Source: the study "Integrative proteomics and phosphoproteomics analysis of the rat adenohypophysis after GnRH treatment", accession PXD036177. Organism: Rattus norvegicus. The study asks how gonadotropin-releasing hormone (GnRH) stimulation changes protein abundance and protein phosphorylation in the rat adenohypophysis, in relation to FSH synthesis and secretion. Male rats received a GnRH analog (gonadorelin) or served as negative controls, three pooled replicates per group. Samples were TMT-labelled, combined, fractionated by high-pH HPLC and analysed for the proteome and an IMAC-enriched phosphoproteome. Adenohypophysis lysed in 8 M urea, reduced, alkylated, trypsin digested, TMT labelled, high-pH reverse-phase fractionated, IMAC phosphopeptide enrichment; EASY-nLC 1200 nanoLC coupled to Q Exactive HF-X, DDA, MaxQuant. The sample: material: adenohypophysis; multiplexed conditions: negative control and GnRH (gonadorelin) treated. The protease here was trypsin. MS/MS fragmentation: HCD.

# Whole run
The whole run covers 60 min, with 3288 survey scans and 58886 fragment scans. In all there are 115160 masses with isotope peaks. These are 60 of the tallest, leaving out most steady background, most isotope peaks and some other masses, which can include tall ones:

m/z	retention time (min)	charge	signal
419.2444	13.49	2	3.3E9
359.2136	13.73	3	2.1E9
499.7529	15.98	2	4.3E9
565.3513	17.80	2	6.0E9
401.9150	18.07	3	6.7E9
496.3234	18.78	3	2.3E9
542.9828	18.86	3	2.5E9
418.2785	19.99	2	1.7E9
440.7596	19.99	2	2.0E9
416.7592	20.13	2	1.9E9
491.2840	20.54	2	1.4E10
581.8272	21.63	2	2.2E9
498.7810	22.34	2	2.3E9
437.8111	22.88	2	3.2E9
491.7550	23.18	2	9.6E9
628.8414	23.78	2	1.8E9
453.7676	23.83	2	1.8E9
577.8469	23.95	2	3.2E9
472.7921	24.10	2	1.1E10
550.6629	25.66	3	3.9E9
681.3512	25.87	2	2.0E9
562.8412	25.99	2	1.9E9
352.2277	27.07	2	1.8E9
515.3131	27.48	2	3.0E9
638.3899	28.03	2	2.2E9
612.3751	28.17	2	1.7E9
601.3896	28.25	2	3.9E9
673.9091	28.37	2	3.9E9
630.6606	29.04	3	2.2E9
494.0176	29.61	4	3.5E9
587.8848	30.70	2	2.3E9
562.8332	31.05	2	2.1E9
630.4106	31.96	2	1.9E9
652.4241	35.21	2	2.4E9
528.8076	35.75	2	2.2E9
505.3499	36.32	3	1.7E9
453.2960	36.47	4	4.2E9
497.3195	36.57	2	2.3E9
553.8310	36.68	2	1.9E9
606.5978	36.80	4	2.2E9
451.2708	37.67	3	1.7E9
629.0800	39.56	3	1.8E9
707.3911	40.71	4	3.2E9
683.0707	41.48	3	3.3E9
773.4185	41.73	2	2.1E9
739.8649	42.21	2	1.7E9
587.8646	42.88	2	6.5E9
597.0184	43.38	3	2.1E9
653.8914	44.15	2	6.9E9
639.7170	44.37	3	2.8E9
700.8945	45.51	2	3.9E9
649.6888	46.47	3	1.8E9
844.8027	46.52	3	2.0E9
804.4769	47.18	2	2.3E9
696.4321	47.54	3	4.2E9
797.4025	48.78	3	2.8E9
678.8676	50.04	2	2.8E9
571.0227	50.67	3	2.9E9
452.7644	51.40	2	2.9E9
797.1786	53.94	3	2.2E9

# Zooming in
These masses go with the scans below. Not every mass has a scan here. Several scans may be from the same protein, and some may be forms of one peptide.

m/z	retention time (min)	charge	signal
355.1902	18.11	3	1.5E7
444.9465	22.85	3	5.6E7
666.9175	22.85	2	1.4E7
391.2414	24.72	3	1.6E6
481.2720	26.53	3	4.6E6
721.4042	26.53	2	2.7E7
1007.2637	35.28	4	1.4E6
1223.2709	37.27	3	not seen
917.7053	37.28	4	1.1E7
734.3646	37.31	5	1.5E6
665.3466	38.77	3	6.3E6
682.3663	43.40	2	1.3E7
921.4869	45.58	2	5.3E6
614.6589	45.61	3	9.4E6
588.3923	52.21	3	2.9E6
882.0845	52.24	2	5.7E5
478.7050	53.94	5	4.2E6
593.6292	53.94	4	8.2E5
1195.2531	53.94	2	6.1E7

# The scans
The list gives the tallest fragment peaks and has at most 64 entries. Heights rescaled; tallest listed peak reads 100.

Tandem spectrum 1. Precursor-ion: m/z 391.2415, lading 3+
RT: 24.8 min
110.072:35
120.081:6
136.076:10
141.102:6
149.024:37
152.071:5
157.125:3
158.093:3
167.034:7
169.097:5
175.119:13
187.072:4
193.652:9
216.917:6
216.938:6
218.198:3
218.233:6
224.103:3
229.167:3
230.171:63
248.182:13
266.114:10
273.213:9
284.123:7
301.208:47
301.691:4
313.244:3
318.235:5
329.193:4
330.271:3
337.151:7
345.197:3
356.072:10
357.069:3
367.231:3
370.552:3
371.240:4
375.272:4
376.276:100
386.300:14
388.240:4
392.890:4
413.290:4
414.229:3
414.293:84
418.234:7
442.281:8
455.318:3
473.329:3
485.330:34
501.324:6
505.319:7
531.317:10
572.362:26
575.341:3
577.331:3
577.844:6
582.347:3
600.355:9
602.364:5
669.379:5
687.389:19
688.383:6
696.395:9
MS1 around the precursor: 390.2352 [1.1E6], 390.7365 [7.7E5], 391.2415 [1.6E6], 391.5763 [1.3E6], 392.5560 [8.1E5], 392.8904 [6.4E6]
Best candidate: no reliable match

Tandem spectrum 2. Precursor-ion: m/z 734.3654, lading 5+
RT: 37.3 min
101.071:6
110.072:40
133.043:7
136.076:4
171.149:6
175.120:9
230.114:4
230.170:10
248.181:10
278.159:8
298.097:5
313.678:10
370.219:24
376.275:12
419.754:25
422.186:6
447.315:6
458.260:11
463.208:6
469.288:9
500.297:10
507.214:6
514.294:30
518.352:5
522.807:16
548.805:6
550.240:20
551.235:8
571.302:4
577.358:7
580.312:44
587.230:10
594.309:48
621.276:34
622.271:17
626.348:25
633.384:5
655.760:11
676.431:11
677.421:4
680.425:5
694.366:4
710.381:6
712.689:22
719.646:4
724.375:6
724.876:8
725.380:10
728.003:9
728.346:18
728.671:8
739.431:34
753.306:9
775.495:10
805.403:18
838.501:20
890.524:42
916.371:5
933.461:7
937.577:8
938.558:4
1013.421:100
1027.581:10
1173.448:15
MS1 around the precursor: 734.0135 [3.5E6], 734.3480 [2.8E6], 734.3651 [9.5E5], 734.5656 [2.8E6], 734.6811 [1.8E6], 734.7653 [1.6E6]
Best candidate: (+229.16)-NNPAIVVVGNNGQINYDHQNDGATQALASC(+57.02)QR, probability 90%
Source protein: Protein ERGIC-53 (Lman1, Q62902)
Fragment assignments:
175.120 y1+ +R
463.208 y3+ +C(+57.02)Q
550.240 y4+ +S
621.276 y5+ +A
805.403 y7+ +AL
933.461 y8+ +Q
458.260 b2+ +(+229.16)-NN
626.348 b4+ +PA
739.431 b5+ +I
838.501 b6+ +V
937.577 b7+ +V
230.114 internal GAT
101.071 immonium Q
110.072 immonium H
133.043 immonium C(cam)
136.076 immonium Y
230.170 tag ion

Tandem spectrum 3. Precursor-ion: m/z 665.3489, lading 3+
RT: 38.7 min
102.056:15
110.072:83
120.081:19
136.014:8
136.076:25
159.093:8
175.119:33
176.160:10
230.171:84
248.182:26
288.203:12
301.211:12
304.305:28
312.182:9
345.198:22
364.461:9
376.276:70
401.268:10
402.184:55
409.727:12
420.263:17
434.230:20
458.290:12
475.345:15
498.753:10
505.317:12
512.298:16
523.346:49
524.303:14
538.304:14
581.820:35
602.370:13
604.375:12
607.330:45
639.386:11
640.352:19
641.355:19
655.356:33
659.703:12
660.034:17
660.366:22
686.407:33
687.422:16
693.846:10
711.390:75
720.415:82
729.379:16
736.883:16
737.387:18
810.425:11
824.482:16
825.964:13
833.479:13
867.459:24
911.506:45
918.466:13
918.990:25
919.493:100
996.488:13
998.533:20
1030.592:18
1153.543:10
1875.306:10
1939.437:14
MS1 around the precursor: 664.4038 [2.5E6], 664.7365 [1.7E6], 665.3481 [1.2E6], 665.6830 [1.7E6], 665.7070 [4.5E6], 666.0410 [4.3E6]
Best candidate: (+229.16)-YVDLM(+15.99)ESSIAQSIHR, probability 99%
Source protein: Calcium-dependent secretion activator 1 (Cadps, Q62717)
Fragment assignments:
175.119 y1+ +R
312.182 y2+ +H
512.298 y4+ +SI
640.352 y5+ +Q
711.390 y6+ +A
824.482 y7+ +I
911.506 y8+ +S
998.533 y9+ +S
607.330 b3+ +(+229.16)-YVD
720.415 b4+ +L
867.459 b5+ +M(+15.99)
996.488 b6+ +E
102.056 immonium E
110.072 immonium H
136.076 immonium Y
230.171 tag ion

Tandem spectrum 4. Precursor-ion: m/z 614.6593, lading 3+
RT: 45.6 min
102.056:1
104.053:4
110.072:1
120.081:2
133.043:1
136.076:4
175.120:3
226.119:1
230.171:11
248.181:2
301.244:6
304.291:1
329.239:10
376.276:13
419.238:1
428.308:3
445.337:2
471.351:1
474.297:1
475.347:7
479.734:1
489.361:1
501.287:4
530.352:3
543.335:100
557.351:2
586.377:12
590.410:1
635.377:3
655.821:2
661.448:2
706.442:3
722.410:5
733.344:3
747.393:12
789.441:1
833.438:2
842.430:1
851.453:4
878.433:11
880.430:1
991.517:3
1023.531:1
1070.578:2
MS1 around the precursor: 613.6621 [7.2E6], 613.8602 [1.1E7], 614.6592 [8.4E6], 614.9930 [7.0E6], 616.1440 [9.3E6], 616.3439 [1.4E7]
Best candidate: (+229.16)-LMASDMIESC(+57.02)VK(+229.16), probability 99%
Source protein: Calcium-dependent secretion activator 1 (Cadps, Q62717)
Fragment assignments:
376.276 y1+ +K(+229.16)
475.347 y2+ +V
635.377 y3+ +C(+57.02)
722.410 y4+ +S
851.453 y5+ +E
474.297 b2+ +(+229.16)-LM
747.393 b5+ +ASD
878.433 b6+ +M
991.517 b7+ +I
833.438 y5-H2O+
102.056 immonium E
104.053 immonium M
133.043 immonium C(cam)
230.171 tag ion

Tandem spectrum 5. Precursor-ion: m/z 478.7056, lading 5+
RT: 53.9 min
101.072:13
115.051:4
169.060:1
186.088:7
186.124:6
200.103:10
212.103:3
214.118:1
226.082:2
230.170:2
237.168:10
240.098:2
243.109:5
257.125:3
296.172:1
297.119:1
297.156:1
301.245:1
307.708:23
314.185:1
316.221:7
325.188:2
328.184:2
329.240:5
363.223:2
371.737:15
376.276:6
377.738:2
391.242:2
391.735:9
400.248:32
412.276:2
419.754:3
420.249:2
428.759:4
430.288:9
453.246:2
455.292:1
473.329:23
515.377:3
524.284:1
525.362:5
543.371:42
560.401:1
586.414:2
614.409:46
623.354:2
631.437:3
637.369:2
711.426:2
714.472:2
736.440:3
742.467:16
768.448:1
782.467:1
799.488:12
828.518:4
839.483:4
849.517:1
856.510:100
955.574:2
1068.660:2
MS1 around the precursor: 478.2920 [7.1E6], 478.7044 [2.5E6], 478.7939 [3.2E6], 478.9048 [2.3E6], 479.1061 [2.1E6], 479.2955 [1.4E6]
Best candidate: (+229.16)-VTIAQGGVLPNIQAVLLPK(+229.16), probability 99%
Source protein: Histone H2A type 1-C (P0C169) (or a close relative)
Fragment assignments:
376.276 y1+ +K(+229.16)
473.329 y2+ +P
237.168 y2++
586.414 y3+ +L
329.240 b1+ +(+229.16)-V
430.288 b2+ +T
543.371 b3+ +I
614.409 b4+ +A
742.467 b5+ +Q
799.488 b6+ +G
856.510 b7+ +G
955.574 b8+ +V
1068.660 b9+ +L
412.276 b2-H2O+
525.362 b3-H2O+
782.467 b6-NH3+
839.483 b7-NH3+
301.245 a1+
515.377 a3+
714.472 a5+
828.518 a7+
115.051 internal GG
186.088 internal QG
200.103 internal AQ
212.103 internal PN
214.118 internal GGV
243.109 internal QGG
257.125 internal AQG
325.188 internal LPN
453.246 internal PNIQ
524.284 internal PNIQA
623.354 internal PNIQAV
101.072 immonium Q
230.170 tag ion

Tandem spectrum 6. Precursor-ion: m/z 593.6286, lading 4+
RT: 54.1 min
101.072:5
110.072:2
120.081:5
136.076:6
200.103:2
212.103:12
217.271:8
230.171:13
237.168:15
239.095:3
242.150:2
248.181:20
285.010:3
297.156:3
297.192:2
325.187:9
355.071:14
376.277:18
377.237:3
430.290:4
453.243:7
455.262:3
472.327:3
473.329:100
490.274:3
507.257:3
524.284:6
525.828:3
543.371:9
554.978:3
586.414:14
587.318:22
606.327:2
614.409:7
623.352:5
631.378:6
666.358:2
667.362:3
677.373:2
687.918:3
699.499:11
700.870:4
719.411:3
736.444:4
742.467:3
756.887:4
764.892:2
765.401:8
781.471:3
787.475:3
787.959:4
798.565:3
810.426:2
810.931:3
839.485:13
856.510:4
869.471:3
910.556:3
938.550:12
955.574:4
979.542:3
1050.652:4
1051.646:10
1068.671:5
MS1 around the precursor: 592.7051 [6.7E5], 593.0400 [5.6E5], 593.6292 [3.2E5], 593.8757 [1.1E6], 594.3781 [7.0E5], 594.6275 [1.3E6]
Best candidate: not identified

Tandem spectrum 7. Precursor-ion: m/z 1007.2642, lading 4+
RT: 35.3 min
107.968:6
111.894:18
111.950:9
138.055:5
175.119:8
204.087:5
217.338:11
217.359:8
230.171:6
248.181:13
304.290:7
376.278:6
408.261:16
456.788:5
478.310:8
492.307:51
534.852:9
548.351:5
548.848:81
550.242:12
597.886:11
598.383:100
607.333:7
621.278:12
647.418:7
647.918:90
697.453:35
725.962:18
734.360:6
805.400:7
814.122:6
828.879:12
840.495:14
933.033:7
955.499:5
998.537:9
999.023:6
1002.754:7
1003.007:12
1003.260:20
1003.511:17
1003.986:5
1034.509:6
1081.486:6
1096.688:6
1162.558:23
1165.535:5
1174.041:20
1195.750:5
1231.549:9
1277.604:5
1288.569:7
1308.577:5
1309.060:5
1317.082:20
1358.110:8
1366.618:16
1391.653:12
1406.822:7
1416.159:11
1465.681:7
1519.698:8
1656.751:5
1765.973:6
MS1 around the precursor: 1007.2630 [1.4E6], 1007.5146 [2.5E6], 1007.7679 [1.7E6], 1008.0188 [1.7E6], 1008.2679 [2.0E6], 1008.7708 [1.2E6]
Compared with scan 2, this peptide measures about 358.24 Da heavier. Shared peaks include that scan's y1+, y4+, y5+ and y7+.
Best candidate: (+229.16)-K(+229.16)NNPAIVVVGNN(+0.98)GQINYDHQNDGATQALASC(+57.02)QR, probability 98%
Source protein: Protein ERGIC-53 (Lman1, Q62902)
Fragment assignments:
175.119 y1+ +R
550.242 y4+ +SC(+57.02)Q
621.278 y5+ +A
734.360 y6+ +L
805.400 y7+ +A
1034.509 y9+ +TQ
1162.558 y11+ +GA
1277.604 y12+ +D
1391.653 y13+ +N
1519.698 y14+ +Q
1656.751 y15+ +H
828.879 y15++
1081.486 y19++
1174.041 y21++ +GQ
1231.549 y22++ +N(+0.98)
1288.569 y23++ +N
1317.082 y24++ +G
1366.618 y25++ +V
1416.159 y26++ +V
1465.681 y27++ +V
408.261 b3++ +(+229.16)-K(+229.16)NN
456.788 b4++ +P
492.307 b5++ +A
1096.688 b6+ +I
548.848 b6++
1195.750 b7+ +V
598.383 b7++
647.918 b8++ +V
697.453 b9++ +V
725.962 b10++ +G
840.495 b12++ +NN(+0.98)
933.033 b14++ +GQ
955.499 b22+++
1308.577 y24-NH3++
1358.110 y25-NH3++
1002.754 prec-H2O++++
1003.007 prec-NH3++++
230.171 tag ion
1003.260 prec-NH3++++ isotope
1003.511 prec-NH3++++ 2nd isotope

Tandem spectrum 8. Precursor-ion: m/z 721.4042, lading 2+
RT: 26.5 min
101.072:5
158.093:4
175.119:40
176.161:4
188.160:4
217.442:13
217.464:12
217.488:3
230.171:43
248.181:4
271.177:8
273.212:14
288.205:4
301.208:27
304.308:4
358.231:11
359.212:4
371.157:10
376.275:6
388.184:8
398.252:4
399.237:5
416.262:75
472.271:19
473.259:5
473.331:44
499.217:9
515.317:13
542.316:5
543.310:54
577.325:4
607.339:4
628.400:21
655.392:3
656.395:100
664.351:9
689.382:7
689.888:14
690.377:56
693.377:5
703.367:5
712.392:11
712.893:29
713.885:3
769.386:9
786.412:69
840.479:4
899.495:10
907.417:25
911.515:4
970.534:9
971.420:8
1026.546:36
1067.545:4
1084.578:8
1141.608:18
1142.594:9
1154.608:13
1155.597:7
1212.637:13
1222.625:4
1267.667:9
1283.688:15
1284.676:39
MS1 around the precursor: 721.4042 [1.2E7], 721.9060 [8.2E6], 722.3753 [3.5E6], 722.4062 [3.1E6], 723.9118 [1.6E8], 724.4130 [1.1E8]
Best candidate: (+229.16)-AGNAIPSADQIR, probability 99%
Source protein: Protein ERGIC-53 (Lman1, Q62902)
Fragment assignments:
175.119 y1+ +R
288.205 y2+ +I
416.262 y3+ +Q
786.412 y7+
899.495 y8+ +I
970.534 y9+ +A
1084.578 y10+ +N
1141.608 y11+ +G
301.208 b1+ +(+229.16)-A
358.231 b2+ +G
472.271 b3+ +N
543.310 b4+ +A
656.395 b5+ +I
840.479 b7+ +PS
911.515 b8+ +A
1026.546 b9+ +D
1154.608 b10+ +Q
158.093 y1-NH3+
271.177 y2-NH3+
398.252 y3-H2O+
399.237 y3-NH3+
769.386 y7-NH3+
1067.545 y10-NH3+
273.212 a1+
515.317 a4+
628.400 a5+
712.392 prec-H2O++
712.893 prec-NH3++
371.157 internal PSAD
499.217 internal PSADQ
101.072 immonium Q
230.171 tag ion

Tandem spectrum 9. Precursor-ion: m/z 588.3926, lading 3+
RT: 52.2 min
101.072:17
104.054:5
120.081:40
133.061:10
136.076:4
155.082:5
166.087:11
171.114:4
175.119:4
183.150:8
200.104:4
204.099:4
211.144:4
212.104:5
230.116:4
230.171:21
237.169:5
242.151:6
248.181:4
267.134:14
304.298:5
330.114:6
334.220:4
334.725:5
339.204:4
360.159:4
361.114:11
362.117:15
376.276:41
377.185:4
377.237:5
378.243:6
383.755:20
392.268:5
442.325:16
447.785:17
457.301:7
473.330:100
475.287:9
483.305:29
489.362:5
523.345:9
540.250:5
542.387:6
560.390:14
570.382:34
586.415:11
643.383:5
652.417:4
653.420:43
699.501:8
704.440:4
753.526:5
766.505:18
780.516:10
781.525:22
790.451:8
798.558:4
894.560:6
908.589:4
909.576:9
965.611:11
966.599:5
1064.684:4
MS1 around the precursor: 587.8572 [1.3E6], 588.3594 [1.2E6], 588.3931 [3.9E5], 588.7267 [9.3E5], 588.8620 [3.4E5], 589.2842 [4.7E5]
Against scan 5, this peptide measures about 626.34 Da lighter. Recurring here: that scan's y1+, y2+, y2++ and y3+. Shifted by that mass: that scan's b9+ to 442.325 (b2+ here).
Best candidate: (+229.16)-VLPNIQAVLLPK(+229.16), probability 99%
Source protein: Histone H2A type 1-C (P0C169) (or a close relative)
Fragment assignments:
376.276 y1+ +K(+229.16)
473.330 y2+ +P
237.169 y2++
586.415 y3+ +L
699.501 y4+ +L
798.558 y5+ +V
442.325 b2+ +(+229.16)-VL
653.420 b4+ +PN
766.505 b5+ +I
894.560 b6+ +Q
965.611 b7+ +A
1064.684 b8+ +V
101.072 immonium Q
230.171 tag ion

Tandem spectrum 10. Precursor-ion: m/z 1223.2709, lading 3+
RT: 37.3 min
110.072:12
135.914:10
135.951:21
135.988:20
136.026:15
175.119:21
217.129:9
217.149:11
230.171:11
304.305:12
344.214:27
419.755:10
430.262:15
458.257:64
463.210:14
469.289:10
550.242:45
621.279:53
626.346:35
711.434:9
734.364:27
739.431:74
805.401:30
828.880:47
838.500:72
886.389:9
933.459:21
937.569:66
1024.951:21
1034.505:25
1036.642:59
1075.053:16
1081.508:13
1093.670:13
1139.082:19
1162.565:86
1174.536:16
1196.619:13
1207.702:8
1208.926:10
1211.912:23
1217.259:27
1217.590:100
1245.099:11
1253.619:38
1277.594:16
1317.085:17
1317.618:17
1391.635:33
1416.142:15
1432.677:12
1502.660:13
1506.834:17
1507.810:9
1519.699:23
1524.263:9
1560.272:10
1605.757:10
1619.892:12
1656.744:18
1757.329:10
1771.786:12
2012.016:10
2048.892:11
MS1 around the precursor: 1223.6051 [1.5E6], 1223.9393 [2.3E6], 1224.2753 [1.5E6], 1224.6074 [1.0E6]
Same neutral mass as scan 2, at another charge and at about the same time. Shared peaks include that scan's b6+, b7+, y1+, y3+, y4+, y5+, y7+ and y8+.
Best candidate: (+229.16)-NNPAIVVVGNNGQINYDHQNDGATQALASC(+57.02)QR, probability 99%
Source protein: Protein ERGIC-53 (Lman1, Q62902)
Fragment assignments:
175.119 y1+ +R
463.210 y3+ +C(+57.02)Q
550.242 y4+ +S
621.279 y5+ +A
734.364 y6+ +L
805.401 y7+ +A
933.459 y8+ +Q
1034.505 y9+ +T
1162.565 y11+ +GA
1277.594 y12+ +D
1391.635 y13+ +N
1519.699 y14+ +Q
1656.744 y15+ +H
828.880 y15++
1771.786 y16+ +D
886.389 y16++
2048.892 y18+ +NY
1024.951 y18++
1605.757 y30++
344.214 b1+ +(+229.16)-N
458.257 b2+ +N
626.346 b4+ +PA
739.431 b5+ +I
838.500 b6+ +V
937.569 b7+ +V
1036.642 b8+ +V
1093.670 b9+ +G
1207.702 b10+ +N
1506.834 b13+ +NGQ
1075.053 b18++
1139.082 b19++ +Q
1253.619 b21++ +ND
1524.263 b27++
1502.660 y14-NH3+
1245.099 b21-NH3++
430.262 a2+
711.434 a5+
1217.259 prec-H2O+++
1217.590 prec-NH3+++
110.072 immonium H
230.171 tag ion

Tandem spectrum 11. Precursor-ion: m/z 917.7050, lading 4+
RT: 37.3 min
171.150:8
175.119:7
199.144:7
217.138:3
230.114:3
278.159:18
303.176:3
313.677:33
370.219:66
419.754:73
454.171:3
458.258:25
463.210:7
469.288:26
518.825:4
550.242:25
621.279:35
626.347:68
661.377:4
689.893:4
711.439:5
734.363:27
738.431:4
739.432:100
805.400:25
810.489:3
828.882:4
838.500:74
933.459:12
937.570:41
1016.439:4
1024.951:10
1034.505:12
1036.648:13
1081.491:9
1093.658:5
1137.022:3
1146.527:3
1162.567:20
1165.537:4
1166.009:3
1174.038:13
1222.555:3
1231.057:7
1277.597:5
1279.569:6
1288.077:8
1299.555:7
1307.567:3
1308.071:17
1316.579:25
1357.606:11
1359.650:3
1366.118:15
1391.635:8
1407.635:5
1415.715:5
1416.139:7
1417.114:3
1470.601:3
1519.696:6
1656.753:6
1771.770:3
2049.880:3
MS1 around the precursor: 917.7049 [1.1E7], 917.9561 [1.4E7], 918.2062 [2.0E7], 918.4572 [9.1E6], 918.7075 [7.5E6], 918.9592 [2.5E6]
Same neutral mass as scan 10, in a different charge state and at about the same time. Recurring here: scan 10's y11+, y12+, y13+, y14+, y15+, y15++, y16+ and y18++.
Best candidate: (+229.16)-NNPAIVVVGNNGQINYDHQNDGATQALASC(+57.02)QR, probability 99%
Source protein: Protein ERGIC-53 (Lman1, Q62902)
Fragment assignments:
175.119 y1+ +R
303.176 y2+ +Q
463.210 y3+ +C(+57.02)
550.242 y4+ +S
621.279 y5+ +A
734.363 y6+ +L
805.400 y7+ +A
933.459 y8+ +Q
1034.505 y9+ +T
1162.567 y11+ +GA
1277.597 y12+ +D
1391.635 y13+ +N
1519.696 y14+ +Q
1656.753 y15+ +H
828.882 y15++
1771.770 y16+ +D
1024.951 y18++ +NY
1081.491 y19++ +I
1174.038 y21++ +GQ
1231.057 y22++ +N
1288.077 y23++ +N
1316.579 y24++ +G
1366.118 y25++ +V
458.258 b2+ +(+229.16)-NN
626.347 b4+ +PA
739.432 b5+ +I
838.500 b6+ +V
937.570 b7+ +V
1093.658 b9+ +VG
1016.439 y18-NH3++
1279.569 y23-NH3++
1308.071 y24-NH3++
1357.606 y25-NH3++
1359.650 b24-NH3++
711.439 a5+
171.150 internal VV-CO
199.144 internal VV
230.114 internal TQ

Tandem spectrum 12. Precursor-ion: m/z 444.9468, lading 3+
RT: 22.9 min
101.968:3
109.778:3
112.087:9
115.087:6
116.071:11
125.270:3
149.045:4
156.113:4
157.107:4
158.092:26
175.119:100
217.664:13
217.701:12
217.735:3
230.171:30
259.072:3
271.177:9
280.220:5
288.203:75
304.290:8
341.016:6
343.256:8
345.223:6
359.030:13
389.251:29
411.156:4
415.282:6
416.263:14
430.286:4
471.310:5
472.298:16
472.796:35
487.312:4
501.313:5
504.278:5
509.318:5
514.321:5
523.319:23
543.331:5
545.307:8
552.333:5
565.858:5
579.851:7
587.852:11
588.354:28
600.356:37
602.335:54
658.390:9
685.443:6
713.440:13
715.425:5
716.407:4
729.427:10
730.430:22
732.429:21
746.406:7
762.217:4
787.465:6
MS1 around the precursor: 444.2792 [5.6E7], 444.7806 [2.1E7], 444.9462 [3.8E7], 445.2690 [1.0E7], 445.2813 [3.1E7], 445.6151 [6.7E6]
Best candidate: (+229.16)-K(+229.16)LEDTIR, probability 95%
Source protein: Calcium-dependent secretion activator 1 (Cadps, Q62717)
Fragment assignments:
175.119 y1+ +R
288.203 y2+ +I
389.251 y3+ +T
504.278 y4+ +D
746.406 y6+ +LE
415.282 b3++ +(+229.16)-K(+229.16)LE
472.796 b4++ +D
523.319 b5++ +T
157.107 y1-H2O+
158.092 y1-NH3+
271.177 y2-NH3+
112.087 immonium R-NH3
230.171 tag ion

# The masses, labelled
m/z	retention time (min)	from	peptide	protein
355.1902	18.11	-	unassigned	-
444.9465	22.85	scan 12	(+229.16)-K(+229.16)LEDTIR	Cadps
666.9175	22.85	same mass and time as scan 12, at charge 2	(+229.16)-K(+229.16)LEDTIR	Cadps
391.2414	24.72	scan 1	unassigned	-
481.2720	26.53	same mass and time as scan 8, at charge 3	(+229.16)-AGNAIPSADQIR	Lman1
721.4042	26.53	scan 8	(+229.16)-AGNAIPSADQIR	Lman1
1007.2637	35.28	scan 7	(+229.16)-K(+229.16)NNPAIVVVGNN(+0.98)GQINYDHQNDGATQALASC(+57.02)QR	Lman1
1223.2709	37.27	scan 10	(+229.16)-NNPAIVVVGNNGQINYDHQNDGATQALASC(+57.02)QR	Lman1
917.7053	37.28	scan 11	(+229.16)-NNPAIVVVGNNGQINYDHQNDGATQALASC(+57.02)QR	Lman1
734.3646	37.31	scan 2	(+229.16)-NNPAIVVVGNNGQINYDHQNDGATQALASC(+57.02)QR	Lman1
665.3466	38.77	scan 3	(+229.16)-YVDLM(+15.99)ESSIAQSIHR	Cadps
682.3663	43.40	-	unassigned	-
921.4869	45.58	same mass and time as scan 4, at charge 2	(+229.16)-LMASDMIESC(+57.02)VK(+229.16)	Cadps
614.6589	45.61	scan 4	(+229.16)-LMASDMIESC(+57.02)VK(+229.16)	Cadps
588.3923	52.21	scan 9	(+229.16)-VLPNIQAVLLPK(+229.16)	Histone H2A type 1-C (P0C169) (or a close relative)
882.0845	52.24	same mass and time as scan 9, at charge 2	(+229.16)-VLPNIQAVLLPK(+229.16)	Histone H2A type 1-C (P0C169) (or a close relative)
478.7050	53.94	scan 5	(+229.16)-VTIAQGGVLPNIQAVLLPK(+229.16)	Histone H2A type 1-C (P0C169) (or a close relative)
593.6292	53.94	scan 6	unassigned	-
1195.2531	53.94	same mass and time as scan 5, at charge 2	(+229.16)-VTIAQGGVLPNIQAVLLPK(+229.16)	Histone H2A type 1-C (P0C169) (or a close relative)

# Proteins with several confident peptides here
- Scans 2, 7, 8, 10 and 11: 3 peptides of Protein ERGIC-53 (Lman1, Q62902). These scans cover residues 78-89 and 168-200 of its 517 residues.
- Scans 3, 4 and 12: 3 peptides of Calcium-dependent secretion activator 1 (Cadps, Q62717). These scans cover residues 870-876, 969-983 and 1034-1045 of its 1289 residues.
- Scans 5 and 9: 2 peptides of Histone H2A type 1-C (P0C169). These scans cover residues 101-119 of its 130 residues. Each could also come from a close relative.